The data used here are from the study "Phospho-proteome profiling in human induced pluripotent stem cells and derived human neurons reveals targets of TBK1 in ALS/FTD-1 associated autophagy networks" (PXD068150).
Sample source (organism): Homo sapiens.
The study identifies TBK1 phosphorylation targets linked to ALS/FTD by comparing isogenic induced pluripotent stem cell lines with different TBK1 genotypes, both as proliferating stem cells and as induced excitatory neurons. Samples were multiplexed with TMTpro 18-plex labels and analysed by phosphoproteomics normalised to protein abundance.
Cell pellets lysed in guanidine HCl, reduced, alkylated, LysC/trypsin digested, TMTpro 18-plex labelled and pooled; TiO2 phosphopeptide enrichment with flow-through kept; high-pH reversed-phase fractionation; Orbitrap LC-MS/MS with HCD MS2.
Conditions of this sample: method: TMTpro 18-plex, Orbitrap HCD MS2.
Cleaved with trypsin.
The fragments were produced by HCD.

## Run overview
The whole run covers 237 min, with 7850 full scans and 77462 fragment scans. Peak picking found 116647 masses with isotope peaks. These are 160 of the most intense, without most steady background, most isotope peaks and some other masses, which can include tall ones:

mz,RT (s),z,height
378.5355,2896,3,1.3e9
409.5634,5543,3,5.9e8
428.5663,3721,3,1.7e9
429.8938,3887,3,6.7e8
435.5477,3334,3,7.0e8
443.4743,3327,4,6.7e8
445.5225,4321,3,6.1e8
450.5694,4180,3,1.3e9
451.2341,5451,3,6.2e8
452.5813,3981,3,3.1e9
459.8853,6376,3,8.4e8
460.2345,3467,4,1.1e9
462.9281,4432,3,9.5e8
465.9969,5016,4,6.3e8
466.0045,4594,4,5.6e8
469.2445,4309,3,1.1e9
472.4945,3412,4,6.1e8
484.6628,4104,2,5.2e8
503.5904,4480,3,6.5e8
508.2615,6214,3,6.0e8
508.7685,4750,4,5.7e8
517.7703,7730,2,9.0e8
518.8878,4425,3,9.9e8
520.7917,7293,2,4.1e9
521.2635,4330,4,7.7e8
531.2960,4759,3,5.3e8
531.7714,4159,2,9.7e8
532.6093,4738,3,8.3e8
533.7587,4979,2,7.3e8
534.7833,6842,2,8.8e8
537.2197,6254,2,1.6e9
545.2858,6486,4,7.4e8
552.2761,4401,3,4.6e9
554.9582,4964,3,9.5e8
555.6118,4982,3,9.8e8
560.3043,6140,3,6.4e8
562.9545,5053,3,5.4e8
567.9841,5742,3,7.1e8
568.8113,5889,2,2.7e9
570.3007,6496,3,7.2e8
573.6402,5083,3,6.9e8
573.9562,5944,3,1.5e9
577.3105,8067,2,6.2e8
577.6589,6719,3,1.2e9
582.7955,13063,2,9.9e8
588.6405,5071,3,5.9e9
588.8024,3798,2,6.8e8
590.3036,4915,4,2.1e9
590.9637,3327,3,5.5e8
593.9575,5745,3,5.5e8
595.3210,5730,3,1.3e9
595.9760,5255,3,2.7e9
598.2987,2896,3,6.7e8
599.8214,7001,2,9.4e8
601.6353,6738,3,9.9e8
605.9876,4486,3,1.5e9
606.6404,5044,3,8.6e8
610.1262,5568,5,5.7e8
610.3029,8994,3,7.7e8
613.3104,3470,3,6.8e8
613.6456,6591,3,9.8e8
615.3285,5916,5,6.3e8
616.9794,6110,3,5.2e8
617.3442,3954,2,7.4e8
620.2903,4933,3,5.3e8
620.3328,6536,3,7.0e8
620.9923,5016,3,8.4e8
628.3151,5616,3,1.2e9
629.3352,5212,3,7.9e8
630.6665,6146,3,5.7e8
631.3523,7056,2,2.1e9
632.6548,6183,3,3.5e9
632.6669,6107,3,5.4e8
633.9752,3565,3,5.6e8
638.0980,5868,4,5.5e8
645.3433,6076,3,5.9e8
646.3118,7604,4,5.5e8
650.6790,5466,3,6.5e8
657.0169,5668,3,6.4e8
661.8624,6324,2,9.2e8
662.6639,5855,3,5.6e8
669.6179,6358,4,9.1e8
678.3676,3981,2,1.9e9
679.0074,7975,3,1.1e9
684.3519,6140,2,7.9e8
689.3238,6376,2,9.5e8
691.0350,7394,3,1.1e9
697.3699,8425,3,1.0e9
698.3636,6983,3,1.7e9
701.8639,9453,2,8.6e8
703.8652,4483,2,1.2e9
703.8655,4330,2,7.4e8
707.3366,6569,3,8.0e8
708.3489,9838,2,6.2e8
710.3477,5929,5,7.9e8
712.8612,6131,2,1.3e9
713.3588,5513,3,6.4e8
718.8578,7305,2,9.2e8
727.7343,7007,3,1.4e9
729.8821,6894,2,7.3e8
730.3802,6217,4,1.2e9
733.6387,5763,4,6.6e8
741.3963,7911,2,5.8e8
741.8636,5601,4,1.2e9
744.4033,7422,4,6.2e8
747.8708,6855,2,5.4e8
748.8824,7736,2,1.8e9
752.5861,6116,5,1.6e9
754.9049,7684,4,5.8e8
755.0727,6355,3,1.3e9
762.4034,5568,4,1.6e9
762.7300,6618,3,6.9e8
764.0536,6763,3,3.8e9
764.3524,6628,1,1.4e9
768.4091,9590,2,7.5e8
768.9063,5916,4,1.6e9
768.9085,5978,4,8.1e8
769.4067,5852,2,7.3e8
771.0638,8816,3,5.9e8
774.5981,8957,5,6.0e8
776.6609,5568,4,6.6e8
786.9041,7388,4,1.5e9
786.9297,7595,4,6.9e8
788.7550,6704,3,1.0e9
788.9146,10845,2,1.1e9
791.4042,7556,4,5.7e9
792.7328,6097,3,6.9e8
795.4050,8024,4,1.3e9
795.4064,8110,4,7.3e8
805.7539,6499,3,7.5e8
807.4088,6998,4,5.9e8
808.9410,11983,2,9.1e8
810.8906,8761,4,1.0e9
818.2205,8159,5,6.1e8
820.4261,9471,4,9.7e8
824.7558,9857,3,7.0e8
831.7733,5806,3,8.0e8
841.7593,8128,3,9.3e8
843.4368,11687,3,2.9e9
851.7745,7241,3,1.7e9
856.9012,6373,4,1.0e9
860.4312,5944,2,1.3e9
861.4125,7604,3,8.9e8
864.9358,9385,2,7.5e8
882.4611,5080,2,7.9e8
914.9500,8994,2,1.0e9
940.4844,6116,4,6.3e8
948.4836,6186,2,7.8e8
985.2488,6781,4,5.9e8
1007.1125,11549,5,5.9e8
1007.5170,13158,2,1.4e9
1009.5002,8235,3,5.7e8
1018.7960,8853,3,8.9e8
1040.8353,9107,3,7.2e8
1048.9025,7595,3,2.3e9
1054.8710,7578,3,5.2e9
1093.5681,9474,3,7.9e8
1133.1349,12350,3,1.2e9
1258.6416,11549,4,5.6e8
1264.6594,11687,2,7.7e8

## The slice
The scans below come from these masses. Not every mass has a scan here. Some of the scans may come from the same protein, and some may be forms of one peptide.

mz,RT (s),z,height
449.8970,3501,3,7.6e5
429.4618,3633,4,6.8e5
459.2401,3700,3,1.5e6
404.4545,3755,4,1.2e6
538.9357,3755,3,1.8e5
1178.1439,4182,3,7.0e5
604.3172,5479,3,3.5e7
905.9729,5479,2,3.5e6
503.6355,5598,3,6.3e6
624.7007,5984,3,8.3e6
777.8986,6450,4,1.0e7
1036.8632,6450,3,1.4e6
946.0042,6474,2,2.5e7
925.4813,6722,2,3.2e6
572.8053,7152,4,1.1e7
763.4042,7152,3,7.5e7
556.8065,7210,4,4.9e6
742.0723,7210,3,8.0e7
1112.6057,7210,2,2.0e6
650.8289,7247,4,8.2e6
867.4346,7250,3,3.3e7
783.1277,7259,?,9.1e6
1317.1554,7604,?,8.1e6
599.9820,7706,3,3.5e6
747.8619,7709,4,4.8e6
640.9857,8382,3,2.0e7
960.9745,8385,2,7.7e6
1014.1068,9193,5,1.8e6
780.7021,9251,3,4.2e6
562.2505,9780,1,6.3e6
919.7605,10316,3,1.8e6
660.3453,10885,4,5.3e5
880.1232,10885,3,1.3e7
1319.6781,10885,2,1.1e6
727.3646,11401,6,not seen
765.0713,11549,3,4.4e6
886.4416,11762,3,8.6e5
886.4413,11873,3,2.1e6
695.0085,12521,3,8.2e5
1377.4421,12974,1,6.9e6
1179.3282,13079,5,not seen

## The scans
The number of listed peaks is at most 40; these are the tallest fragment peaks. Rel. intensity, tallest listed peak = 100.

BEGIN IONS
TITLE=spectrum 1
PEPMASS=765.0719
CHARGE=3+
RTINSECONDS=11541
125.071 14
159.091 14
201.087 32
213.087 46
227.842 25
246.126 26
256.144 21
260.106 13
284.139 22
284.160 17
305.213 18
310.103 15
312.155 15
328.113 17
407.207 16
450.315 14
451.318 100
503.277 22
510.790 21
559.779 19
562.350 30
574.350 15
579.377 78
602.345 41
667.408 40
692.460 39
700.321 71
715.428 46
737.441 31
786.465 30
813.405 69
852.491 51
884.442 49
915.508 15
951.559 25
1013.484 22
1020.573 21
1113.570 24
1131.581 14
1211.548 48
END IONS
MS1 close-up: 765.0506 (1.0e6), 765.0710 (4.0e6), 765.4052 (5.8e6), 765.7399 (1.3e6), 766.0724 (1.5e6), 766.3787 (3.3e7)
Peak assignments:
451.318 y1+ +K[TMTpro]
579.377 y2+ +Q
692.460 y3+ +L
852.491 y4+ +C[Carbamidomethyl]
951.559 y5+ +V
700.321 b3+ +[TMTpro]-S[Phospho]EV
813.405 b4+ +L
884.442 b5+ +A
1013.484 b6+ +E
562.350 y2-NH3+
503.277 b2-H3PO4+
602.345 b3-H3PO4+
715.428 b4-H3PO4+
786.465 b5-H3PO4+
915.508 b6-H3PO4+
1131.581 b8-H3PO4+
1211.548 b8-H2O+
201.087 AE internal
260.106 VC[Carbamidomethyl] internal
305.213 cleaved tag
Plausible peptides:
#1 [TMTpro]-S[Phospho]EVLAEESIVC[Carbamidomethyl]LQK[TMTpro] (prob. 99%)
Source protein: Protein regulator of cytokinesis 1 (PRC1, O43663)

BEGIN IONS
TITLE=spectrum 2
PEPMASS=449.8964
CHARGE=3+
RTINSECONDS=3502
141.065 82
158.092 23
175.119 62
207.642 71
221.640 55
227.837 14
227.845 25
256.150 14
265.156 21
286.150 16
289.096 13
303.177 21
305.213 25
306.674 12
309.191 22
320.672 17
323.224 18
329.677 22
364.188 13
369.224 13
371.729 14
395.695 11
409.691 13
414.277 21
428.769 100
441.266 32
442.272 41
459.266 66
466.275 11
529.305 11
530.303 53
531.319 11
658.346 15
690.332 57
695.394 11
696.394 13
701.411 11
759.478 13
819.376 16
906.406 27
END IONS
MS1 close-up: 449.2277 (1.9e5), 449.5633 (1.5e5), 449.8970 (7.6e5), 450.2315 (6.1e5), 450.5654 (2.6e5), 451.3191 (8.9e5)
Peak assignments:
175.119 y1+ +R
303.177 y3+ +GA
459.266 y5+ +GV
530.303 y6+ +A
690.332 y7+ +C[Carbamidomethyl]
819.376 y8+ +E
906.406 y9+ +S
442.272 b1+ +[TMTpro]-H
221.640 b1++
529.305 b2+ +S
265.156 b2++
658.346 b3+ +E
329.677 b3++
409.691 b4++ +C[Carbamidomethyl]
158.092 y1-NH3+
286.150 y3-NH3+
256.150 b2-H2O++
320.672 b3-H2O++
414.277 a1+
289.096 C[Carbamidomethyl]AG internal
305.213 cleaved tag
Plausible peptides:
#1 [TMTpro]-HSEC[Carbamidomethyl]AGVGAR (prob. 99%)
Source protein: Multiple epidermal growth factor-like domains protein 8 (MEGF8, Q7Z7M0)

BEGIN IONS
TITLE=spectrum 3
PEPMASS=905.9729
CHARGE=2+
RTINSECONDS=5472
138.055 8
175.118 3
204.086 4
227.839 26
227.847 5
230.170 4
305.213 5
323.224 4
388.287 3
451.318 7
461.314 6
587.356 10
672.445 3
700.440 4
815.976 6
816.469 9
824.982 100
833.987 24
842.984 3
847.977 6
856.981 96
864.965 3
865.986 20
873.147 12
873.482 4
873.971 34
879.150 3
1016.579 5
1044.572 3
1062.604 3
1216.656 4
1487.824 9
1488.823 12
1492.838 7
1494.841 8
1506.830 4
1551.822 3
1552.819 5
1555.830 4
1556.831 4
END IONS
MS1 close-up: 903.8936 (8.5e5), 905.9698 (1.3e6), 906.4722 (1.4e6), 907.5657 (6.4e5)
Peak assignments:
451.318 y1+ +K[TMTpro]
461.314 b1+ +[TMTpro]-R
1062.604 y7-CH4SO+
587.356 b3-H3PO4+
700.440 b4-H3PO4+
1044.572 b7-H3PO4+
856.981 p-H3PO4++
873.971 p-CH4SO++
305.213 cleaved tag
Plausible peptides:
#1 [TMTpro]-RGS[Phospho]LSQEM[Oxidation]AK[TMTpro] (prob. 70%)
#2 [TMTpro]-RGSLS[Phospho]QEM[Oxidation]AK[TMTpro] (prob. 25%)
The site of the modification is ambiguous.
Source protein: Biorientation of chromosomes in cell division protein 1-like 1 (BOD1L1, Q8NFC6)

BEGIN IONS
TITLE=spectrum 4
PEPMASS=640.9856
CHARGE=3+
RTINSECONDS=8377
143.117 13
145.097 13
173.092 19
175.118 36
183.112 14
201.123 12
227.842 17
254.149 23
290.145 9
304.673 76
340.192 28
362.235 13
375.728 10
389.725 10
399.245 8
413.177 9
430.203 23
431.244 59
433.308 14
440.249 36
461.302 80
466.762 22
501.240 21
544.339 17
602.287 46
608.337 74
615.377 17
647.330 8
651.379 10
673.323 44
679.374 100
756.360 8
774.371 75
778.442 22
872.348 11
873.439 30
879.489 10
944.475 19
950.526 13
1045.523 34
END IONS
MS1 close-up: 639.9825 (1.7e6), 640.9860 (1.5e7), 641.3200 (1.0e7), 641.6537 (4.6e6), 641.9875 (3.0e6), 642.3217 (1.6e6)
Peak assignments:
175.118 y1+ +R
290.145 y2+ +D
872.348 y8+
362.235 b1+ +[TMTpro]-G
461.302 b2+ +V
608.337 b3+ +M[Oxidation]
679.374 b4+ +A
778.442 b5+ +V
879.489 b6+ +T
950.526 b7+ +A
430.203 y4-H3PO4+
501.240 y5-H3PO4+
602.287 y6-H3PO4+
673.323 y7-H3PO4+
774.371 y8-H3PO4+
873.439 y9-H3PO4+
944.475 y10-H3PO4+
1045.523 y11-H3PO4+
544.339 b3-CH4SO+
615.377 b4-CH4SO+
433.308 a2+
651.379 a4+
145.097 TA-CO internal
173.092 TA internal
183.112 VT-H2O internal
201.123 VT internal
Plausible peptides:
#1 [TMTpro]-GVM[Oxidation]AVTAVTATAAS[Phospho]DR (prob. 99%)
Source protein: Hepatoma-derived growth factor-related protein 2 (HDGFL2, Q7Z4V5)

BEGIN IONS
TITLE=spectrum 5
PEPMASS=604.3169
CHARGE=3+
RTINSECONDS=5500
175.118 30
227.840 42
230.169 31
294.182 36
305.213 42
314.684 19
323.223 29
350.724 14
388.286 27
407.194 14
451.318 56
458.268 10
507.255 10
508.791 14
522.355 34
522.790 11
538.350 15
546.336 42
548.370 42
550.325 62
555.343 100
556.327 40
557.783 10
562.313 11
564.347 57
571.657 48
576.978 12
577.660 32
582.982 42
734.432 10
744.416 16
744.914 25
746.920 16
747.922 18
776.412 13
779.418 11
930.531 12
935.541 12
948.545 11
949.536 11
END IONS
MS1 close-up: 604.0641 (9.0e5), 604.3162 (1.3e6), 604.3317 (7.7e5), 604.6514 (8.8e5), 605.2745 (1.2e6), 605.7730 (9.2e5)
Peak assignments:
451.318 y1+ +K[TMTpro]
522.355 y2+ +A
507.255 b6++
734.432 y4-CH4SO+
294.182 b3-H3PO4++
350.724 b4-H3PO4++
458.268 b6-H3PO4++
522.790 b7-H3PO4++
571.657 p-H3PO4+++
582.982 p-CH4SO+++
305.213 cleaved tag
Plausible peptides:
#1 [TMTpro]-RGS[Phospho]LSQEM[Oxidation]AK[TMTpro] (prob. 98%)
Source protein: Biorientation of chromosomes in cell division protein 1-like 1 (BOD1L1, Q8NFC6)

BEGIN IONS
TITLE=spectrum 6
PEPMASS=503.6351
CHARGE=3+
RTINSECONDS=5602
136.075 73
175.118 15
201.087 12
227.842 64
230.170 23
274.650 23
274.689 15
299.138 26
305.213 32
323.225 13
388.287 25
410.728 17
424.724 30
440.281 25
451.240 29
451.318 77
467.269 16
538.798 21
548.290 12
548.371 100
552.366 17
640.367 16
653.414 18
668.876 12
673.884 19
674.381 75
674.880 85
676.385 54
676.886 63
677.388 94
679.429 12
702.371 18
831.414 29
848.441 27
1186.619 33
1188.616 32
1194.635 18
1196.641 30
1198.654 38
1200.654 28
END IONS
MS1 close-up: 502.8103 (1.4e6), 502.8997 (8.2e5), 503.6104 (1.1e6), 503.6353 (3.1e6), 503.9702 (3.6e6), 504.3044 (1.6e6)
Peak assignments:
451.318 y1+ +K[TMTpro]
548.371 y2+ +P
274.689 y2++
848.441 b4+
424.724 b4++
702.371 b3-NH3+
831.414 b4-NH3+
305.213 cleaved tag
Plausible peptides:
#1 [TMTpro]-EREELPK[TMTpro] (prob. 98%)
Source protein: V-set and immunoglobulin domain-containing protein 10 (VSIG10, Q8N0Z9)

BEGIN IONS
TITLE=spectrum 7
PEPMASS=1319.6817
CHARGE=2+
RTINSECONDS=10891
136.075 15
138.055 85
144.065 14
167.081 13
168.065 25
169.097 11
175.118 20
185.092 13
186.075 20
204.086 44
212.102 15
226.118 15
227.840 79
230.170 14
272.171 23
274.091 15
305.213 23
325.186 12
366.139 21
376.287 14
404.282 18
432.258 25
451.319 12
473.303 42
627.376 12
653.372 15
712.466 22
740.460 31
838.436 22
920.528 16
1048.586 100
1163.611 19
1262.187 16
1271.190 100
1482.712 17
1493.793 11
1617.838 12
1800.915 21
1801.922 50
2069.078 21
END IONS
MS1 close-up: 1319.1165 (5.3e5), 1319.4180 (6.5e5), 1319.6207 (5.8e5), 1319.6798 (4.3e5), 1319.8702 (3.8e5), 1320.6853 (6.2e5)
Peak assignments:
175.118 y1+ +R
272.171 y2+ +P
653.372 y6+
920.528 y9+ +PAV
1048.586 y11+ +GA
1163.611 y12+ +N[Deamidated]
1800.915 y18+
404.282 b1+ +[TMTpro]-V
838.436 b5+
473.303 b2-H3PO4+
627.376 b4-H3PO4+
740.460 b5-H3PO4+
376.287 a1+
226.118 GAP internal
325.186 PNL internal
305.213 cleaved tag
Plausible peptides:
#1 [TMTpro]-VS[Phospho]PGLPSPNLEN[Deamidated]GAPAVGPVQPR (prob. 90%)
Source protein: LIM domain-containing protein 1 (LIMD1, Q9UGP4)

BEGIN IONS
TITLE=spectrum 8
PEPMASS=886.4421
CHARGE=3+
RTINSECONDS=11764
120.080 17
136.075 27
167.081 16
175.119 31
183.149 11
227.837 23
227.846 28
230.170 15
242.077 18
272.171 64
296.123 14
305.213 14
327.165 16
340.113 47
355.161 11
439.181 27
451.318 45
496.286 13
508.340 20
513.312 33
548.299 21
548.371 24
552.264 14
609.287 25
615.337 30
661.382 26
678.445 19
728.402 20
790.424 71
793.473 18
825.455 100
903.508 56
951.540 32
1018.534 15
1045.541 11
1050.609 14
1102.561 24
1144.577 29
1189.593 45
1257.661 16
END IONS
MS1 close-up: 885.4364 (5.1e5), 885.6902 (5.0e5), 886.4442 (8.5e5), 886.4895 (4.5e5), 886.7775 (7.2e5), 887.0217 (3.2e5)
Peak assignments:
175.119 y1+ +R
513.312 y4+ +PLQ
728.402 y7+ +GSA
825.455 y8+ +P
1045.541 y10+ +GY
1102.561 y11+ +G
1189.593 y12+ +S
548.299 b2+ +[TMTpro]-EN
661.382 b3+ +L
790.424 b4+ +E
903.508 b5+ +L
1018.534 b6+ +N[Deamidated]
496.286 y4-NH3+
1144.577 b8-H3PO4+
1257.661 b9-H3PO4+
136.075 Imm-Y
305.213 cleaved tag
Plausible peptides:
#1 [TMTpro]-ENLELN[Deamidated]GS[Phospho]ILSGGYPGSAPLQR (prob. 90%)
Source protein: Protein regulator of cytokinesis 1 (PRC1, O43663)

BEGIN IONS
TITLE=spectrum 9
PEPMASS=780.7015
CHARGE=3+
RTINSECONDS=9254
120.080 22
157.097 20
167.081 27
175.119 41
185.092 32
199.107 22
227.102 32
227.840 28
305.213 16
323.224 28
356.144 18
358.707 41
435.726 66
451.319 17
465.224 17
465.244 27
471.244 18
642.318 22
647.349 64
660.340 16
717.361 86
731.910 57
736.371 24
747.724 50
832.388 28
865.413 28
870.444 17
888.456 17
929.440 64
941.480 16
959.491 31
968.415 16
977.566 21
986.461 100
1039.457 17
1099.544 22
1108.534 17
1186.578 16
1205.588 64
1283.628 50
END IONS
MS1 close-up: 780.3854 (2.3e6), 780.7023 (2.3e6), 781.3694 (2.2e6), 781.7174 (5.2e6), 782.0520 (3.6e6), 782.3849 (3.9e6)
Peak assignments:
175.119 y1+ +R
660.340 y8+
717.361 y9+ +G
832.388 y10+ +D
929.440 y11+ +P
465.224 y11++
986.461 y12+ +G
1099.544 y13+ +L
1186.578 y14+ +S
1283.628 y15+ +P
642.318 y15++
465.244 b1+ +[TMTpro]-C[Carbamidomethyl]
647.349 b3-H3PO4+
888.456 b6-H3PO4+
968.415 b6-H2O+
959.491 b7-H3PO4+
1039.457 b7-H2O+
157.097 PS-CO internal
167.081 PS-H2O internal
185.092 PS internal
305.213 cleaved tag
Plausible peptides:
#1 [TMTpro]-C[Carbamidomethyl]LS[Phospho]PGSAPSLGPDGGGGGSGLR (prob. 99%)
Source protein: Transcription factor SOX-10 (SOX10, P56693)

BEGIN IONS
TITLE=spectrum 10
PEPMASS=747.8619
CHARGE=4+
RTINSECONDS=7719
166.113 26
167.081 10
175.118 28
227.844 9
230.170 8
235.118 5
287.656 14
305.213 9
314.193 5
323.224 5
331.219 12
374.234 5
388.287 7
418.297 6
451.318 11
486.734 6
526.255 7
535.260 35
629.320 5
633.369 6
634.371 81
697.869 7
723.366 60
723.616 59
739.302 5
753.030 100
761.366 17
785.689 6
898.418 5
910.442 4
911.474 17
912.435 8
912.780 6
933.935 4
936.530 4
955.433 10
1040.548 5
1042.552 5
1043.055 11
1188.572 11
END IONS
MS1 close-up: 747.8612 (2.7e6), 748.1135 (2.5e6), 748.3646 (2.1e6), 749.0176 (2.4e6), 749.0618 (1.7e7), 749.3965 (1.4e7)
Peak assignments:
175.118 y1+ +R
331.219 y2+ +R
166.113 y2++
287.656 y4++ +QD
486.734 y7++ +PWD
535.260 y8++ +P
785.689 y20+++
418.297 b1+ +[TMTpro]-L
634.371 b3+ +TD
697.869 b10++
314.193 y2-NH3+
955.433 y7-NH3+
526.255 y8-H2O++
898.418 y16-H3PO4++
933.935 y17-H3PO4++
911.474 b15-H3PO4++
723.366 p-H3PO4++++
235.118 PH internal
739.302 PPWDQD internal
305.213 cleaved tag
723.616 p-H3PO4++++ isotope
Plausible peptides:
#1 [TMTpro]-LTDPHRAPSDTGSLS[Phospho]PPWDQDRR (prob. 75%)
#2 [TMTpro]-LTDPHRAPSDTGS[Phospho]LSPPWDQDRR (prob. 10%)
#3 [TMTpro]-LTDPHRAPSDT[Phospho]GSLSPPWDQDRR (prob. 5%)
The site of the modification is ambiguous.
Source protein: Melanoma inhibitory activity protein 2 (MIA2, Q96PC5)

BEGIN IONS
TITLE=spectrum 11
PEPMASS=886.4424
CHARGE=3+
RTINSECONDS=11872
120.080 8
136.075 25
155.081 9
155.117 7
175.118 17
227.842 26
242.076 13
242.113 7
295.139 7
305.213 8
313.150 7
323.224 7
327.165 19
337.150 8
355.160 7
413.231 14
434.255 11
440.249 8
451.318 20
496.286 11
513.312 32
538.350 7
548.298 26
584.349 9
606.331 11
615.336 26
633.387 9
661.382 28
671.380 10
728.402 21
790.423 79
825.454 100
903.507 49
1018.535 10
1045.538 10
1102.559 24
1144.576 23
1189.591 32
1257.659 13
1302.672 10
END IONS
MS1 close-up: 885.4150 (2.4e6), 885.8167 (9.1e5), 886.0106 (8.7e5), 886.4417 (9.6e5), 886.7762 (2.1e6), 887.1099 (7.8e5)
Same precursor as scan 8, but 2 min later. Shared peaks include scan 8's b6+, y1+, y4+, y7+, y8+, y10+, y11+ and y12+.
Peak assignments:
175.118 y1+ +R
513.312 y4+ +PLQ
584.349 y5+ +A
671.380 y6+ +S
728.402 y7+ +G
825.454 y8+ +P
413.231 y8++
1045.538 y10+ +GY
1102.559 y11+ +G
1189.591 y12+ +S
1302.672 y13+ +L
434.255 b1+ +[TMTpro]-E
548.298 b2+ +N
661.382 b3+ +L
790.423 b4+ +E
903.507 b5+ +L
1018.535 b6+ +N[Deamidated]
496.286 y4-NH3+
1144.576 b8-H3PO4+
1257.659 b9-H3PO4+
633.387 a3+
155.081 PG internal
242.113 PGS internal
313.150 PGSA internal
136.075 Imm-Y
305.213 cleaved tag
Plausible peptides:
#1 [TMTpro]-ENLELN[Deamidated]GS[Phospho]ILSGGYPGSAPLQR (prob. 90%)
Source protein: Protein regulator of cytokinesis 1 (PRC1, O43663)

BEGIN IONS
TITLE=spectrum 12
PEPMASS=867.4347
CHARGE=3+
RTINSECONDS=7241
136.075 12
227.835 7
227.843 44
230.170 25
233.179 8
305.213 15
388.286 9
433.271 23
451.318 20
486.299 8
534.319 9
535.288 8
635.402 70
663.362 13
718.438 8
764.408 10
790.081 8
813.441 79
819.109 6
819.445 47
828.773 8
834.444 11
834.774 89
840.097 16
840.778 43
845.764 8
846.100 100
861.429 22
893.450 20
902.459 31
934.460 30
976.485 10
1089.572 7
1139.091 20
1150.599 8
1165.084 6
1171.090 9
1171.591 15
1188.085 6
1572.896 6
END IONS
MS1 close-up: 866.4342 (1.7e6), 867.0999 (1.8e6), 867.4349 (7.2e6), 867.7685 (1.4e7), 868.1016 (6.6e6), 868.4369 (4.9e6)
Peak assignments:
451.318 y1+ +K[TMTpro]
635.402 y3+ +PS
535.288 y6++ +PRT[Phospho]
433.271 b1+ +[TMTpro]-Q
534.319 b2+ +T
663.362 b3+ +E
764.408 b4+ +T
893.450 b5+ +E
718.438 y4-H3PO4+
486.299 y6-H3PO4++
976.485 b6-CH4SO+
1089.572 b7-CH4SO+
934.460 b14-H3PO4++
834.774 p-H3PO4+++
846.100 p-CH4SO+++
861.429 p-H2O+++
136.075 Imm-Y
305.213 cleaved tag
Plausible peptides:
#1 [TMTpro]-QTETEM[Oxidation]LYGSAPRT[Phospho]PSK[TMTpro] (prob. 99%)
Source protein: Protein regulator of cytokinesis 1 (PRC1, O43663)

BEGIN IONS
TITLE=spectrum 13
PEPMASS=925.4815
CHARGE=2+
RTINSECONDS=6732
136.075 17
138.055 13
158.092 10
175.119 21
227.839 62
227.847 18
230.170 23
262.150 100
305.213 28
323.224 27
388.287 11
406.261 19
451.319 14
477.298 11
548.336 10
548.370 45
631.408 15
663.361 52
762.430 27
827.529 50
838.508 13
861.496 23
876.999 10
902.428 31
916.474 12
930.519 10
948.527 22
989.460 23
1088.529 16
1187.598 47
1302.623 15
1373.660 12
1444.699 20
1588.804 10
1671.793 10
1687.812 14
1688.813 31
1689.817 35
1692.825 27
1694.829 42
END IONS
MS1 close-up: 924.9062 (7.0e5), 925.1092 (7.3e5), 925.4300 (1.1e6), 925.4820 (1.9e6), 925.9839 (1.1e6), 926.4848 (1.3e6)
Peak assignments:
175.119 y1+ +R
262.150 y2+ +S
902.428 y9+
989.460 y10+ +S
1088.529 y11+ +V
1187.598 y12+ +V
1302.623 y13+ +D
1373.660 y14+ +A
1444.699 y15+ +A
406.261 b1+ +[TMTpro]-T
477.298 b2+ +A
548.336 b3+ +A
663.361 b4+ +D
762.430 b5+ +V
861.496 b6+ +V
948.527 b7+ +S
1588.804 b14+
158.092 y1-NH3+
930.519 b7-H2O+
916.474 p-H2O++
305.213 cleaved tag
Plausible peptides:
#1 [TMTpro]-TAADVVSPGANSVDSR (prob. 99%)
Source protein: OTU domain-containing protein 4 (OTUD4, Q01804)

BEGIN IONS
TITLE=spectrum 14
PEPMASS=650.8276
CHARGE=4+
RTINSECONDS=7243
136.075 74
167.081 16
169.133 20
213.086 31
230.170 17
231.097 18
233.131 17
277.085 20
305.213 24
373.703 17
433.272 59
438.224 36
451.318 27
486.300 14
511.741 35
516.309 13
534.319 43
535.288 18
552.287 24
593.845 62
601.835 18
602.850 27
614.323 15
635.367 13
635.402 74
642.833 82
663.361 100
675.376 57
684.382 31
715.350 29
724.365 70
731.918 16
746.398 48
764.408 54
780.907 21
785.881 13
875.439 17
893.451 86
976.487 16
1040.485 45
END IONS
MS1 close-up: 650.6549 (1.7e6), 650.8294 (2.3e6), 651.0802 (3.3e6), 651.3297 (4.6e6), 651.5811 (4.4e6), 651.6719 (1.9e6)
Same neutral mass as scan 12, at another charge and at about the same time. Recurring here: that scan's b1+, b2+, b3+, b4+, b5+, y1+, y3+ and y6++.
Peak assignments:
451.318 y1+ +K[TMTpro]
635.402 y3+ +PS
535.288 y6++ +PRT[Phospho]
614.323 y8++ +SA
642.833 y9++ +G
724.365 y10++ +Y
780.907 y11++ +L
433.272 b1+ +[TMTpro]-Q
534.319 b2+ +T
663.361 b3+ +E
764.408 b4+ +T
893.451 b5+ +E
1040.485 b6+ +M[Oxidation]
486.300 y6-H3PO4++
593.845 y9-H3PO4++
675.376 y10-H3PO4++
731.918 y11-H3PO4++
516.309 b2-H2O+
746.398 b4-H2O+
875.439 b5-H2O+
976.487 b6-CH4SO+
635.367 a3+
213.086 TE-H2O internal
231.097 TE internal
277.085 EM[Oxidation] internal
136.075 Imm-Y
305.213 cleaved tag
Plausible peptides:
#1 [TMTpro]-QTETEM[Oxidation]LYGSAPRT[Phospho]PSK[TMTpro] (prob. 95%)
Source protein: Protein regulator of cytokinesis 1 (PRC1, O43663)

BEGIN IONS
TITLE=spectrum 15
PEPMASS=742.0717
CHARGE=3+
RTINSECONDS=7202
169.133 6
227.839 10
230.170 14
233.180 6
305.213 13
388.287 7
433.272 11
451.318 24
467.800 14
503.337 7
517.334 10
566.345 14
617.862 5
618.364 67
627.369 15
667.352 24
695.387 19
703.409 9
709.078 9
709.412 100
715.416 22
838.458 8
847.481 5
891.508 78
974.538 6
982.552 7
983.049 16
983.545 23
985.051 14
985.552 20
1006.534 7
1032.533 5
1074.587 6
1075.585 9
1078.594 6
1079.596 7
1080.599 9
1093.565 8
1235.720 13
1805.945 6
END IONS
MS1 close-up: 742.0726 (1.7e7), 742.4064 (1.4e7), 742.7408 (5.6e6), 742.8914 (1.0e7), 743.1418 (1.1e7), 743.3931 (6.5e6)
Peak assignments:
451.318 y1+ +K[TMTpro]
566.345 y2+ +D
695.387 y3+ +E
891.508 y5+ +PV
1006.534 y6+ +D
1093.565 y7+ +S
433.272 b1+ +[TMTpro]-Q
667.352 b6++
847.481 y10-H3PO4++
467.800 b3-H3PO4++
517.334 b4-H3PO4++
1235.720 b6-H3PO4+
618.364 b6-H3PO4++
838.458 b10-H3PO4++
709.412 p-H3PO4+++
305.213 cleaved tag
Plausible peptides:
#1 [TMTpro]-QK[TMTpro]S[Phospho]VSDPVEDK[TMTpro] (prob. 99%)
Source protein: Biorientation of chromosomes in cell division protein 1-like 1 (BOD1L1, Q8NFC6)

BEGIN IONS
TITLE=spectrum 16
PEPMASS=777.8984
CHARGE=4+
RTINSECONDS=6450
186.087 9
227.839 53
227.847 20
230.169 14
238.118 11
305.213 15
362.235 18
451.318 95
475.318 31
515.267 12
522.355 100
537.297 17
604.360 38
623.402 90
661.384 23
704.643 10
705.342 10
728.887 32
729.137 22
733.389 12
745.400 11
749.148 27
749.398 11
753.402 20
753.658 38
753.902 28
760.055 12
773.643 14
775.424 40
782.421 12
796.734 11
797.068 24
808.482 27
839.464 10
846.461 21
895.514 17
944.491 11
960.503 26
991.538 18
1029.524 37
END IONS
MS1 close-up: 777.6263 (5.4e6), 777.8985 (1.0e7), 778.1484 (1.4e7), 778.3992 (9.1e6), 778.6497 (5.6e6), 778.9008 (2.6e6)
Peak assignments:
451.318 y1+ +K[TMTpro]
522.355 y2+ +A
623.402 y3+ +T
808.482 y5+ +GQ
895.514 y6+ +S
782.421 y12++
991.538 y16++
362.235 b1+ +[TMTpro]-G
475.318 b2+ +L
604.360 b3+ +E
661.384 b4+ +G
775.424 b5+ +N
846.461 b6+ +A
960.503 b7+ +N
1029.524 b8-H3PO4+
753.402 p-H3PO4++++
773.643 p-NH3++++
186.087 NA internal
305.213 cleaved tag
753.658 p-H3PO4++++ isotope
Plausible peptides:
#1 [TMTpro]-GLEGNANS[Phospho]PAHLRGPEQTSGQTAK[TMTpro] (prob. 99%)
Source protein: Biorientation of chromosomes in cell division protein 1-like 1 (BOD1L1, Q8NFC6)

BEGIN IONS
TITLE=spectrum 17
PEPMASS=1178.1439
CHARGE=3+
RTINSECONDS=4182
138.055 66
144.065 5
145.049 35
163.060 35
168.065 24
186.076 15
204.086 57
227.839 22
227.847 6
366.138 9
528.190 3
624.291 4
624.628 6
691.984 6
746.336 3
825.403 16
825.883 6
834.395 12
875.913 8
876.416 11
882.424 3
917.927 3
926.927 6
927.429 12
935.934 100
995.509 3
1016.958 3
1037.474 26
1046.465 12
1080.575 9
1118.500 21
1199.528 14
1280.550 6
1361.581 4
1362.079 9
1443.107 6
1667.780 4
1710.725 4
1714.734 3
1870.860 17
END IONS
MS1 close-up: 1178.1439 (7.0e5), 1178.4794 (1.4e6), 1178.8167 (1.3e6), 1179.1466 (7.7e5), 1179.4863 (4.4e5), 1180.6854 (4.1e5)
Peak assignments:
825.403 b5+
882.424 b6+ +G
995.509 b7+ +I
138.055 HexNAc fragment oxonium
144.065 HexNAc fragment oxonium
168.065 HexNAc-2H2O oxonium
186.076 HexNAc-H2O oxonium
204.086 HexNAc oxonium
366.138 HexHexNAc oxonium
528.190 Hex2HexNAc oxonium
624.291 Y1+++
691.984 Y2+++
834.395 Y0++
935.934 Y1++
1037.474 Y2++
1118.500 Y3++
1199.528 Y4++
1280.550 Y5++
1667.780 Y0+
1870.860 Y1+
624.628 Y1+++ isotope
Plausible peptides:
#1 [TMTpro]-GYQGDGISHC[Carbamidomethyl]N[Glycan:HexNAc2Hex9]R (prob. 90%)
Source protein: Multiple epidermal growth factor-like domains protein 8 (MEGF8, Q7Z7M0)

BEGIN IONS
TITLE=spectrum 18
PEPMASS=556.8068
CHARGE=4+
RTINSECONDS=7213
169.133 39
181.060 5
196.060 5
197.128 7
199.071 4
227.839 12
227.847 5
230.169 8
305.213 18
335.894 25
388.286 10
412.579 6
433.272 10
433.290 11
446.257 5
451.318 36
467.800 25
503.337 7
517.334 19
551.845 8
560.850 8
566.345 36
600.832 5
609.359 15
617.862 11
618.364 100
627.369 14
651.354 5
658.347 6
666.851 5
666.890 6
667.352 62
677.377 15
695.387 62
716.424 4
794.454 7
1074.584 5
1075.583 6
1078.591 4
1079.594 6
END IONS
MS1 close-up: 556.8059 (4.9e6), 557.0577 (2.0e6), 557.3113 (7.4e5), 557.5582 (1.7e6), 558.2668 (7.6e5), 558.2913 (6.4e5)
Same neutral mass as scan 15, in a different charge state and at about the same time. Recurring here: scan 15's b1+, b6++, y1+, y2+ and y3+.
Peak assignments:
451.318 y1+ +K[TMTpro]
566.345 y2+ +D
695.387 y3+ +E
794.454 y4+ +V
446.257 y5++ +P
433.272 b1+ +[TMTpro]-Q
433.290 b2++ +K[TMTpro]
667.352 b6++
677.377 y3-H2O+
467.800 b3-H3PO4++
517.334 b4-H3PO4++
560.850 b5-H3PO4++
600.832 b5-H2O++
618.364 b6-H3PO4++
658.347 b6-H2O++
666.890 b7-H3PO4++
716.424 b8-H3PO4++
169.133 PV-CO internal
197.128 PV internal
305.213 cleaved tag
Plausible peptides:
#1 [TMTpro]-QK[TMTpro]S[Phospho]VSDPVEDK[TMTpro] (prob. 99%)
Source protein: Biorientation of chromosomes in cell division protein 1-like 1 (BOD1L1, Q8NFC6)

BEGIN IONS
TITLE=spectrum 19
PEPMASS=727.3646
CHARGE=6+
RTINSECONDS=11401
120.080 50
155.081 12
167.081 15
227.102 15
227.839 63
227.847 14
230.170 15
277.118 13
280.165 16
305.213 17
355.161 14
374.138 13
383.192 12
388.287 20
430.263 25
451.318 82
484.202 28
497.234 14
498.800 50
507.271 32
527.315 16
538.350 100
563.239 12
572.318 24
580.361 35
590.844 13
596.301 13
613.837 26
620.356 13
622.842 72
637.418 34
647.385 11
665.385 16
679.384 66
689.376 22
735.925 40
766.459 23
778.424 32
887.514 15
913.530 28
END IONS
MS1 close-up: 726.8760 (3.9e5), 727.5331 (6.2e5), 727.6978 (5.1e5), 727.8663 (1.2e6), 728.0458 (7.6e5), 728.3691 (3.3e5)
Peak assignments:
451.318 y1+ +K[TMTpro]
538.350 y2+ +S
637.418 y3+ +V
766.459 y4+ +E
913.530 y5+ +F
498.800 b4++
572.318 b5++ +M[Oxidation]
622.842 b6++ +T
679.384 b7++ +L
735.925 b8++ +I
613.837 b6-H2O++
155.081 PG internal
227.102 PE internal
277.118 FE internal
355.161 PEQ internal
374.138 EPM[Oxidation] internal
383.192 EPGV internal
484.202 PEQE internal
497.234 PGVEN internal
596.301 PGVENV internal
120.080 Imm-F
305.213 cleaved tag
Plausible peptides:
#1 [TMTpro]-K[TMTpro]SGDM[Oxidation]TLIPEQEPM[Oxidation]EIDS[Phospho]EPGVENVFEVSK[TMTpro] (prob. 90%)
Source protein: Biorientation of chromosomes in cell division protein 1-like 1 (BOD1L1, Q8NFC6)

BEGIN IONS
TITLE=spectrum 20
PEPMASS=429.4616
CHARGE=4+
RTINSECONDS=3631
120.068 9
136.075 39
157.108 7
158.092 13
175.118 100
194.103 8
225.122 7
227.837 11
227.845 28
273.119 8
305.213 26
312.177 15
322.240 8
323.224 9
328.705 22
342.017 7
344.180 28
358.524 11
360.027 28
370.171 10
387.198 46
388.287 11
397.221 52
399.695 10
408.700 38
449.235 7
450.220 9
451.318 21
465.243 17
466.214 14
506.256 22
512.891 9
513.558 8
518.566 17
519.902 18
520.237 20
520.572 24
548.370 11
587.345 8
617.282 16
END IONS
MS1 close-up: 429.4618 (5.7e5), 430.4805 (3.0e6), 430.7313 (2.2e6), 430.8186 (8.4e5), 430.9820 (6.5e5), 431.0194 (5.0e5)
Peak assignments:
175.118 y1+ +R
387.198 y3+ +PD
194.103 y3++
344.180 y6++ +GSR
408.700 y7++ +E
466.214 y8++ +D
465.243 b1+ +[TMTpro]-C[Carbamidomethyl]
450.220 b4++ +YRD
157.108 y1-H2O+
158.092 y1-NH3+
273.119 y2-NH3+
370.171 y3-NH3+
399.695 y7-H2O++
617.282 y10-NH3++
136.075 Imm-Y
305.213 cleaved tag
Plausible peptides:
#1 [TMTpro]-C[Carbamidomethyl]YRDEGSRPDR (prob. 99%)
Source protein: Aspartate--tRNA ligase, mitochondrial (DARS2, Q6PI48)

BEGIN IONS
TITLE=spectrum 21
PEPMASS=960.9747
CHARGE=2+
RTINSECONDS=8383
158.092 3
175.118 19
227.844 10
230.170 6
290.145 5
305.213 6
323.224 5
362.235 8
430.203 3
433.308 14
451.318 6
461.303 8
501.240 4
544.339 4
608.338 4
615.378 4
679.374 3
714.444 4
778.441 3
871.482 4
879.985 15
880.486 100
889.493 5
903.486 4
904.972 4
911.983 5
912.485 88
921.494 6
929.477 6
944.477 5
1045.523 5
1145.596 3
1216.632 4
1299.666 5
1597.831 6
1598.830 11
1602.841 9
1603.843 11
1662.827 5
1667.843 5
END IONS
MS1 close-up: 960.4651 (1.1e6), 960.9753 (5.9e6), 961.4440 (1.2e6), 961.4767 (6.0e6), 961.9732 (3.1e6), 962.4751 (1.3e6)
Same neutral mass as scan 4, in a different charge state and at about the same time. Recurring here: scan 4's b1+, b2+, b3+, b4+, b5+, y1+ and y2+.
Peak assignments:
175.118 y1+ +R
290.145 y2+ +D
362.235 b1+ +[TMTpro]-G
461.303 b2+ +V
608.338 b3+ +M[Oxidation]
679.374 b4+ +A
778.441 b5+ +V
158.092 y1-NH3+
430.203 y4-H3PO4+
501.240 y5-H3PO4+
944.477 y10-H3PO4+
1045.523 y11-H3PO4+
544.339 b3-CH4SO+
615.378 b4-CH4SO+
714.444 b5-CH4SO+
433.308 a2+
911.983 p-H3PO4++
305.213 cleaved tag
Plausible peptides:
#1 [TMTpro]-GVM[Oxidation]AVTAVTATAAS[Phospho]DR (prob. 95%)
Source protein: Hepatoma-derived growth factor-related protein 2 (HDGFL2, Q7Z4V5)

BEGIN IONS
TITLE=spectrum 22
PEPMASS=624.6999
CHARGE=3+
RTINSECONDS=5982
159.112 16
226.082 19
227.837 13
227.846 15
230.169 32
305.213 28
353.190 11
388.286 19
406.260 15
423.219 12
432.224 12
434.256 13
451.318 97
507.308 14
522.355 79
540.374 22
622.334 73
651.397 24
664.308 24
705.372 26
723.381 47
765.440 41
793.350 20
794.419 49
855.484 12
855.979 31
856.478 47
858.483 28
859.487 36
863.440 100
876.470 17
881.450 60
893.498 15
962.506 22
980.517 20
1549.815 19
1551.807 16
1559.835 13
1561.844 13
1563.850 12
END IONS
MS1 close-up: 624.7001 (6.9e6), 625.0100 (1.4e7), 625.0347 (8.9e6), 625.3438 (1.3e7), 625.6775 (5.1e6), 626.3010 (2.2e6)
Peak assignments:
451.318 y1+ +K[TMTpro]
540.374 y4++ +PVK[TMTpro]
434.256 b1+ +[TMTpro]-E
664.308 b3+ +DD
793.350 b4+ +E
406.260 a1+
305.213 cleaved tag
Plausible peptides:
#1 [TMTpro]-EDDEPVK[TMTpro]K[TMTpro] (prob. 99%)
Source protein: Hepatoma-derived growth factor-related protein 2 (HDGFL2, Q7Z4V5)

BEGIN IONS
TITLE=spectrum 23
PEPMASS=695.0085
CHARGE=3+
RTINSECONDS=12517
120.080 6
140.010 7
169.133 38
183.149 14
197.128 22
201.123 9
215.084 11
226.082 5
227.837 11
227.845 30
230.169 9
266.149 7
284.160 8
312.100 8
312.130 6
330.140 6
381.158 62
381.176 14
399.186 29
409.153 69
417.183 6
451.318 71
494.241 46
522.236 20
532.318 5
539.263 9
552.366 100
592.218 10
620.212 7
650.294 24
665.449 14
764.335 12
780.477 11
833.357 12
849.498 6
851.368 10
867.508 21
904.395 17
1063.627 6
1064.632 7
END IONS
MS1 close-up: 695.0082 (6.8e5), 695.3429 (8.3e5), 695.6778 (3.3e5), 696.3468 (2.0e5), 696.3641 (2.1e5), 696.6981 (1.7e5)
Peak assignments: none made
Plausible peptides: no peptide assigned

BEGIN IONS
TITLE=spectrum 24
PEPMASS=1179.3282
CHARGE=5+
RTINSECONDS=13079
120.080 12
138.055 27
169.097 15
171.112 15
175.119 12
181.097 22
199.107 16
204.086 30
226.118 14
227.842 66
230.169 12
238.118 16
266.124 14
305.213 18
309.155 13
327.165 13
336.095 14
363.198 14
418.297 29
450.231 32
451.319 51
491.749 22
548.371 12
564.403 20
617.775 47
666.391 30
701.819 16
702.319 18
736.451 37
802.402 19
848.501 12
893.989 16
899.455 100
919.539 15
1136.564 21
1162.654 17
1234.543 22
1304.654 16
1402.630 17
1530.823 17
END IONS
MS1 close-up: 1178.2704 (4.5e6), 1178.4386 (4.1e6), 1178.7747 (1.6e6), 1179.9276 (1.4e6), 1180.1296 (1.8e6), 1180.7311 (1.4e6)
Peak assignments: none made
Plausible peptides: unassigned

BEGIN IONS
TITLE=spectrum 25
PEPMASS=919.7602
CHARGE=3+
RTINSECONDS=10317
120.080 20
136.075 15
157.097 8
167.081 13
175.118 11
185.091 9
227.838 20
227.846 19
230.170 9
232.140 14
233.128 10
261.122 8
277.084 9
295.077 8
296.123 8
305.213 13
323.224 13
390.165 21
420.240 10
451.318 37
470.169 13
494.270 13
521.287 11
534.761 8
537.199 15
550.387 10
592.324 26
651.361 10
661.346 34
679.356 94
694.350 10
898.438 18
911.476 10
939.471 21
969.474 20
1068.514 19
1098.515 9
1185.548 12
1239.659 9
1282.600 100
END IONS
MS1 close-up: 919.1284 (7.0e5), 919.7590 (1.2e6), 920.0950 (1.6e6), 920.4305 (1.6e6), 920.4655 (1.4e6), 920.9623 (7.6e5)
Peak assignments:
175.118 y1+ +R
232.140 y2+ +G
494.270 y4+ +YV
694.350 y6+ +AE
898.438 y8+ +GF
969.474 y9+ +A
1098.515 y10+ +E
1185.548 y11+ +S
1282.600 y12+ +P
420.240 b1+ +[TMTpro]-D
521.287 b2+ +T
592.324 b3+ +A
679.356 b4+ +S
939.471 b6+ +PY
1068.514 b7+ +E
661.346 b4-H2O+
651.361 a4+
911.476 a6+
157.097 VG internal
167.081 SP-H2O internal
185.091 SP internal
233.128 PY-CO internal
261.122 PY internal
277.084 EM[Oxidation] internal
295.077 M[Oxidation]M[Oxidation] internal
390.165 PYE internal
537.199 PYEM[Oxidation] internal
120.080 Imm-F
136.075 Imm-Y
305.213 cleaved tag
Plausible peptides:
#1 [TMTpro]-DTASPYEM[Oxidation]M[Oxidation]LPSEAGFAEYVGR (prob. 99%)
Source protein: Thiosulfate sulfurtransferase (TST, Q16762)

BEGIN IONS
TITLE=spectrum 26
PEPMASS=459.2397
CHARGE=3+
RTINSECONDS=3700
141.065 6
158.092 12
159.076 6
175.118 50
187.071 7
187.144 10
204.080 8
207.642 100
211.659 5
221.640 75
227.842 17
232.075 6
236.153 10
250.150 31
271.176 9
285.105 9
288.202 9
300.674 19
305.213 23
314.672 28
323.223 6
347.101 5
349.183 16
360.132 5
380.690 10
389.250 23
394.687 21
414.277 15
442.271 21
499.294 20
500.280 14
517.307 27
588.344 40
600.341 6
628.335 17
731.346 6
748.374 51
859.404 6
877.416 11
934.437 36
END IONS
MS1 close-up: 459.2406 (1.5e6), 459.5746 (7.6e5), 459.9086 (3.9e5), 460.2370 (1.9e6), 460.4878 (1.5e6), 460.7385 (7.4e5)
Peak assignments:
175.118 y1+ +R
288.202 y2+ +I
389.250 y3+ +T
517.307 y4+ +Q
588.344 y5+ +A
748.374 y6+ +C[Carbamidomethyl]
877.416 y7+ +E
934.437 y8+ +G
442.271 b1+ +[TMTpro]-H
221.640 b1++
499.294 b2+ +G
250.150 b2++
628.335 b3+ +E
314.672 b3++
394.687 b4++ +C[Carbamidomethyl]
859.404 b5+ +A
158.092 y1-NH3+
271.176 y2-NH3+
500.280 y4-NH3+
731.346 y6-NH3+
414.277 a1+
600.341 a3+
159.076 GE-CO internal
187.071 GE internal
204.080 C[Carbamidomethyl]A-CO internal
232.075 C[Carbamidomethyl]A internal
347.101 GEC[Carbamidomethyl] internal
360.132 C[Carbamidomethyl]AQ internal
305.213 cleaved tag
Plausible peptides:
#1 [TMTpro]-HGEC[Carbamidomethyl]AQTIR (prob. 99%)
Source protein: Phospholipase A-2-activating protein (PLAA, Q9Y263)

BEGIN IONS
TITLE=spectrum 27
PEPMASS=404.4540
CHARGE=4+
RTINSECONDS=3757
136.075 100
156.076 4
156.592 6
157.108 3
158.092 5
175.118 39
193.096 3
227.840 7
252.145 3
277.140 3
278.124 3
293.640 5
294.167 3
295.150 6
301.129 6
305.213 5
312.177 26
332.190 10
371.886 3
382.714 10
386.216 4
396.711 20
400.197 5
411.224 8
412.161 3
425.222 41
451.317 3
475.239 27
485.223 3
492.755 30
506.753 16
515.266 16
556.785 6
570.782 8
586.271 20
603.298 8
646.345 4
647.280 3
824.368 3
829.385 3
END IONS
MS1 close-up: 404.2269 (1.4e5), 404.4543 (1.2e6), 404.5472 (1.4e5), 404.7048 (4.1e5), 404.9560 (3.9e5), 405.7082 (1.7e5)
Peak assignments:
175.118 y1+ +R
312.177 y2+ +H
156.592 y2++
475.239 y3+ +Y
603.298 y4+ +Q
332.190 b3++ +[TMTpro]-SRD
396.711 b4++ +E
425.222 b5++ +G
506.753 b6++ +Y
570.782 b7++ +Q
157.108 y1-H2O+
158.092 y1-NH3+
294.167 y2-H2O+
295.150 y2-NH3+
586.271 y4-NH3+
293.640 y4-NH3++
646.345 b3-NH3+
400.197 p-NH3++++
301.129 YH internal
136.075 Imm-Y
305.213 cleaved tag
Plausible peptides:
#1 [TMTpro]-SRDEGYQYHR (prob. 99%)
Source protein: OTU domain-containing protein 4 (OTUD4, Q01804)

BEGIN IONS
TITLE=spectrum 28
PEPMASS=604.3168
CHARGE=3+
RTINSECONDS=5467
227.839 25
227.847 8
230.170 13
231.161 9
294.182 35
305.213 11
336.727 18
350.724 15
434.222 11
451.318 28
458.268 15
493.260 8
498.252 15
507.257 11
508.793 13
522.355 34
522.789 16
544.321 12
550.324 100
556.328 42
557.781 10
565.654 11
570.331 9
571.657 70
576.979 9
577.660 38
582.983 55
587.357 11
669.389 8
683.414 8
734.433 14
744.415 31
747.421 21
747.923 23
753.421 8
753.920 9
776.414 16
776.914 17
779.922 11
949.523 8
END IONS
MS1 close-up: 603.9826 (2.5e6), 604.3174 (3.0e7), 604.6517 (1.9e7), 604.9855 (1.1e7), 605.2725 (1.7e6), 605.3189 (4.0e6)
The same precursor as scan 5. Shared peaks include scan 5's b6++, y1+ and y2+.
Peak assignments:
451.318 y1+ +K[TMTpro]
522.355 y2+ +A
669.389 y3+ +M[Oxidation]
231.161 b1++ +[TMTpro]-R
507.257 b6++
734.433 y4-CH4SO+
949.523 y6-CH4SO+
587.357 b3-H3PO4+
294.182 b3-H3PO4++
350.724 b4-H3PO4++
434.222 b5-H2O++
458.268 b6-H3PO4++
498.252 b6-H2O++
522.789 b7-H3PO4++
571.657 p-H3PO4+++
582.983 p-CH4SO+++
305.213 cleaved tag
Plausible peptides:
#1 [TMTpro]-RGS[Phospho]LSQEM[Oxidation]AK[TMTpro] (prob. 95%)
#2 [TMTpro]-RGSLS[Phospho]QEM[Oxidation]AK[TMTpro] (prob. 5%)
The site of the modification is ambiguous.
Source protein: Biorientation of chromosomes in cell division protein 1-like 1 (BOD1L1, Q8NFC6)

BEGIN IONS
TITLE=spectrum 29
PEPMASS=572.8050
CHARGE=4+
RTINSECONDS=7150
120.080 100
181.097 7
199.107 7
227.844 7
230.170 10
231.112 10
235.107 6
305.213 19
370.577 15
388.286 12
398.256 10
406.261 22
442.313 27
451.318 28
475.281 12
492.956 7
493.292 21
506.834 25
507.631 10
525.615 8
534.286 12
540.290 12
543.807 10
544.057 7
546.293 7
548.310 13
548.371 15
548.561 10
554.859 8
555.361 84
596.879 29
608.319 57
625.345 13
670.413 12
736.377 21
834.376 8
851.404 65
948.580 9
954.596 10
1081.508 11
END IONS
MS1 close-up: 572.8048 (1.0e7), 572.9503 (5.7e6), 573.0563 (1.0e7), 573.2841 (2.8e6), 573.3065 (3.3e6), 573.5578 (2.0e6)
Peak assignments:
451.318 y1+ +K[TMTpro]
442.313 y2++ +K[TMTpro]
506.834 y3++ +E
555.361 y4++ +P
370.577 y4+++
406.261 b1+ +[TMTpro]-T
493.292 b2+ +S
608.319 b3+ +D
736.377 b4+ +Q
851.404 b5+ +D
596.879 y5-H3PO4++
670.413 y6-H3PO4++
475.281 b2-H2O+
834.376 b5-NH3+
1081.508 b7-H3PO4+
548.310 p-H3PO4++++
120.080 Imm-F
305.213 cleaved tag
548.561 p-H3PO4++++ isotope
Plausible peptides:
#1 [TMTpro]-TSDQDFT[Phospho]PEK[TMTpro]K[TMTpro] (prob. 99%)
Source protein: Hepatoma-derived growth factor-related protein 2 (HDGFL2, Q7Z4V5)

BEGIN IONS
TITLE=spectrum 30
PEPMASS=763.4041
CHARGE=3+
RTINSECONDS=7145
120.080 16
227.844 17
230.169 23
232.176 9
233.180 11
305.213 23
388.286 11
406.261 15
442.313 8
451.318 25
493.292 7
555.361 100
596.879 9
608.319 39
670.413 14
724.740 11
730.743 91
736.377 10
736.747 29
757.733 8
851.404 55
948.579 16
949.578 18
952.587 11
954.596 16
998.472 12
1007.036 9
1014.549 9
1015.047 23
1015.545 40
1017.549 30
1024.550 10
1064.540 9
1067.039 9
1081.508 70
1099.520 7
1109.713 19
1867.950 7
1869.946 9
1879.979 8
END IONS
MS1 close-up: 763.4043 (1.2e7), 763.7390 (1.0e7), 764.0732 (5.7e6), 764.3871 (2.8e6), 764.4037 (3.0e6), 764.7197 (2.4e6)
Same neutral mass as scan 29, at another charge and at about the same time. The peaks in common include that scan's b1+, b2+, b3+, b4+, b5+, y1+, y2++ and y4++.
Peak assignments:
451.318 y1+ +K[TMTpro]
442.313 y2++ +K[TMTpro]
1109.713 y4+ +PE
555.361 y4++
406.261 b1+ +[TMTpro]-T
493.292 b2+ +S
608.319 b3+ +D
736.377 b4+ +Q
851.404 b5+ +D
998.472 b6+ +F
596.879 y5-H3PO4++
670.413 y6-H3PO4++
1081.508 b7-H3PO4+
730.743 p-H3PO4+++
757.733 p-NH3+++
120.080 Imm-F
305.213 cleaved tag
Plausible peptides:
#1 [TMTpro]-TSDQDFT[Phospho]PEK[TMTpro]K[TMTpro] (prob. 99%)
Source protein: Hepatoma-derived growth factor-related protein 2 (HDGFL2, Q7Z4V5)

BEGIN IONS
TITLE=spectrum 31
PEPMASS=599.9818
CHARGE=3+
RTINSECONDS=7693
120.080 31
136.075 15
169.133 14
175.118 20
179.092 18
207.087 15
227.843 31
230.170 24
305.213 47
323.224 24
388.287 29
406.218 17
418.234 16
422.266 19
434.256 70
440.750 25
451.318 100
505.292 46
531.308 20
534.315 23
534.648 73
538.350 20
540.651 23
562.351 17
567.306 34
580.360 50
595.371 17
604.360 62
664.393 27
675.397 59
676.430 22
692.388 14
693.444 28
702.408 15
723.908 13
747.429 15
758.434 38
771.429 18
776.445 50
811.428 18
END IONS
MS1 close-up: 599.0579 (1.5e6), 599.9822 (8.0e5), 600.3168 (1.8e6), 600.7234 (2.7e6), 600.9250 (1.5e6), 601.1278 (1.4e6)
Peak assignments:
451.318 y1+ +K[TMTpro]
538.350 y2+ +S
595.371 y3+ +G
434.256 b1+ +[TMTpro]-E
505.292 b2+ +A
604.360 b3+ +V
675.397 b4+ +A
776.445 b5+ +T
664.393 y4-H3PO4+
811.428 y5-H3PO4+
406.218 y5-H3PO4++
758.434 b5-H2O+
305.213 cleaved tag
Plausible peptides:
#1 [TMTpro]-EAVATIM[Oxidation]S[Phospho]GSK[TMTpro] (prob. 99%)
Source protein: Protein regulator of cytokinesis 1 (PRC1, O43663)

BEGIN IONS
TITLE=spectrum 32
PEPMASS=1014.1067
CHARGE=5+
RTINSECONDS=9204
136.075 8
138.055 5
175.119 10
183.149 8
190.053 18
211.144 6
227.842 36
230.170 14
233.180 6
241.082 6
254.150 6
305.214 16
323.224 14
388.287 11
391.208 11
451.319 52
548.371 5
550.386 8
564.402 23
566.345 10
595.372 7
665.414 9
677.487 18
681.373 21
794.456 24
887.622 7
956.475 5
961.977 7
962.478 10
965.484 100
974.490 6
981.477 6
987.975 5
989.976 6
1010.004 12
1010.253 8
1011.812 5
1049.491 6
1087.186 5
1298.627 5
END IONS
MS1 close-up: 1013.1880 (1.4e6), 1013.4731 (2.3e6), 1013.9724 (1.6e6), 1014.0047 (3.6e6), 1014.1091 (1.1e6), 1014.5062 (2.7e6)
Peak assignments:
451.319 y1+ +K[TMTpro]
564.402 y2+ +I
677.487 y3+ +I
887.622 y5+ +PI
961.977 b12++
136.075 Imm-Y
305.214 cleaved tag
962.478 b12++ isotope
Plausible peptides:
#1 [TMTpro]-DEYSSSETTGEK[TMTpro]PEQNDDDTIK[TMTpro]S[Phospho]QEEDQPIIIK[TMTpro] picked at isotope +1 (prob. 15%)
#2 [TMTpro]-DEY[Phospho]SSSETTGEK[TMTpro]PEQNDDDTIK[TMTpro]SQEEDQPIIIK[TMTpro] picked at isotope +1 (prob. 10%)
#3 [TMTpro]-DEYS[Phospho]SSETTGEK[TMTpro]PEQNDDDTIK[TMTpro]SQEEDQPIIIK[TMTpro] picked at isotope +1 (prob. 10%)
#4 [TMTpro]-DEYSSSETTGEK[TMTpro]PEQNDDDT[Phospho]IK[TMTpro]SQEEDQPIIIK[TMTpro] picked at isotope +1 (prob. 10%)
The site of the modification is ambiguous.
Source protein: Biorientation of chromosomes in cell division protein 1-like 1 (BOD1L1, Q8NFC6), if the peptide is right

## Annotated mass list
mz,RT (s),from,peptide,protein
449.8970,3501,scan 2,[TMTpro]-HSEC[Carbamidomethyl]AGVGAR,MEGF8
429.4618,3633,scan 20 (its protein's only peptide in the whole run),[TMTpro]-C[Carbamidomethyl]YRDEGSRPDR,DARS2 (rests on one peptide)
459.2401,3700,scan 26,[TMTpro]-HGEC[Carbamidomethyl]AQTIR,PLAA
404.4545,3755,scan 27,[TMTpro]-SRDEGYQYHR,OTUD4
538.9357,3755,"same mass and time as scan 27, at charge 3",[TMTpro]-SRDEGYQYHR,OTUD4
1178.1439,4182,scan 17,[TMTpro]-GYQGDGISHC[Carbamidomethyl]N[Glycan:HexNAc2Hex9]R,MEGF8
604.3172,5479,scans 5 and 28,[TMTpro]-RGS[Phospho]LSQEM[Oxidation]AK[TMTpro],BOD1L1
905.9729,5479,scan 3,[TMTpro]-RGS[Phospho]LSQEM[Oxidation]AK[TMTpro] (site uncertain),BOD1L1
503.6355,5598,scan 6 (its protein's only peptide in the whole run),[TMTpro]-EREELPK[TMTpro],VSIG10 (rests on one peptide)
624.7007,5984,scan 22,[TMTpro]-EDDEPVK[TMTpro]K[TMTpro],HDGFL2
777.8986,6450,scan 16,[TMTpro]-GLEGNANS[Phospho]PAHLRGPEQTSGQTAK[TMTpro],BOD1L1
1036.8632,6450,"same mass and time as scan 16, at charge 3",[TMTpro]-GLEGNANS[Phospho]PAHLRGPEQTSGQTAK[TMTpro],BOD1L1
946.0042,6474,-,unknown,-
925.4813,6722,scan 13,[TMTpro]-TAADVVSPGANSVDSR,OTUD4
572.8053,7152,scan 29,[TMTpro]-TSDQDFT[Phospho]PEK[TMTpro]K[TMTpro],HDGFL2
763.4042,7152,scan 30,[TMTpro]-TSDQDFT[Phospho]PEK[TMTpro]K[TMTpro],HDGFL2
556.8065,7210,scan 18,[TMTpro]-QK[TMTpro]S[Phospho]VSDPVEDK[TMTpro],BOD1L1
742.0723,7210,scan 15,[TMTpro]-QK[TMTpro]S[Phospho]VSDPVEDK[TMTpro],BOD1L1
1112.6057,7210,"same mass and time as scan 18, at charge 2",[TMTpro]-QK[TMTpro]S[Phospho]VSDPVEDK[TMTpro],BOD1L1
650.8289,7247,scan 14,[TMTpro]-QTETEM[Oxidation]LYGSAPRT[Phospho]PSK[TMTpro],PRC1
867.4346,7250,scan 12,[TMTpro]-QTETEM[Oxidation]LYGSAPRT[Phospho]PSK[TMTpro],PRC1
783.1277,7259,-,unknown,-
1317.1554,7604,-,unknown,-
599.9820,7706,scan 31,[TMTpro]-EAVATIM[Oxidation]S[Phospho]GSK[TMTpro],PRC1
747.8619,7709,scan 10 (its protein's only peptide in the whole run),[TMTpro]-LTDPHRAPSDTGSLS[Phospho]PPWDQDRR (site uncertain),MIA2 (rests on one peptide)
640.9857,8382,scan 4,[TMTpro]-GVM[Oxidation]AVTAVTATAAS[Phospho]DR,HDGFL2
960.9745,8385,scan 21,[TMTpro]-GVM[Oxidation]AVTAVTATAAS[Phospho]DR,HDGFL2
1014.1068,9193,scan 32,[TMTpro]-DEYSSSETTGEK[TMTpro]PEQNDDDTIK[TMTpro]S[Phospho]QEEDQPIIIK[TMTpro] picked at isotope +1 (only a guess),"BOD1L1, if the peptide is right"
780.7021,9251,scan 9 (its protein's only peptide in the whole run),[TMTpro]-C[Carbamidomethyl]LS[Phospho]PGSAPSLGPDGGGGGSGLR,SOX10 (rests on one peptide)
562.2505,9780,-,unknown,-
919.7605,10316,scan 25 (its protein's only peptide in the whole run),[TMTpro]-DTASPYEM[Oxidation]M[Oxidation]LPSEAGFAEYVGR,TST (rests on one peptide)
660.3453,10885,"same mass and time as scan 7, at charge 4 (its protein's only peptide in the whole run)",[TMTpro]-VS[Phospho]PGLPSPNLEN[Deamidated]GAPAVGPVQPR,LIMD1 (rests on one peptide)
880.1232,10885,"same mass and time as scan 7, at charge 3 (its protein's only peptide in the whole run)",[TMTpro]-VS[Phospho]PGLPSPNLEN[Deamidated]GAPAVGPVQPR,LIMD1 (rests on one peptide)
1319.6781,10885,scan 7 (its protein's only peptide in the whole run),[TMTpro]-VS[Phospho]PGLPSPNLEN[Deamidated]GAPAVGPVQPR,LIMD1 (rests on one peptide)
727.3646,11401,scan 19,[TMTpro]-K[TMTpro]SGDM[Oxidation]TLIPEQEPM[Oxidation]EIDS[Phospho]EPGVENVFEVSK[TMTpro],BOD1L1
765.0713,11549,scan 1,[TMTpro]-S[Phospho]EVLAEESIVC[Carbamidomethyl]LQK[TMTpro],PRC1
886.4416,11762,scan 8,[TMTpro]-ENLELN[Deamidated]GS[Phospho]ILSGGYPGSAPLQR,PRC1
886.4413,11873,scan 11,[TMTpro]-ENLELN[Deamidated]GS[Phospho]ILSGGYPGSAPLQR,PRC1
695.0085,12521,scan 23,unknown,-
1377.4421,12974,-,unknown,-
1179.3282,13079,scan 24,unknown,-

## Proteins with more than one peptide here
- Scans 1, 8, 11, 12, 14 and 31: 4 peptides of Protein regulator of cytokinesis 1 (PRC1, O43663). These scans cover residues 4-17, 258-268, 457-473 and 547-568 of its 620 residues.
- Scans 2 and 17: 2 peptides of Multiple epidermal growth factor-like domains protein 8 (MEGF8, Q7Z7M0). These scans cover residues 1105-1116 and 2258-2267 of its 2845 residues.
- Scans 3, 5, 15, 16, 18, 19 and 28: 4 peptides of Biorientation of chromosomes in cell division protein 1-like 1 (BOD1L1, Q8NFC6). These scans cover residues 1075-1084, 1107-1136, 2494-2517 and 2971-2981 of its 3051 residues. Scan 32 may belong here too.
- Scans 4, 21, 22, 29 and 30: 3 peptides of Hepatoma-derived growth factor-related protein 2 (HDGFL2, Q7Z4V5). These scans cover residues 124-139, 199-209 and 376-383 of its 671 residues.
- Scans 13 and 27: 2 peptides of OTU domain-containing protein 4 (OTUD4, Q01804). These scans cover residues 1000-1015 and 1080-1089 of its 1114 residues.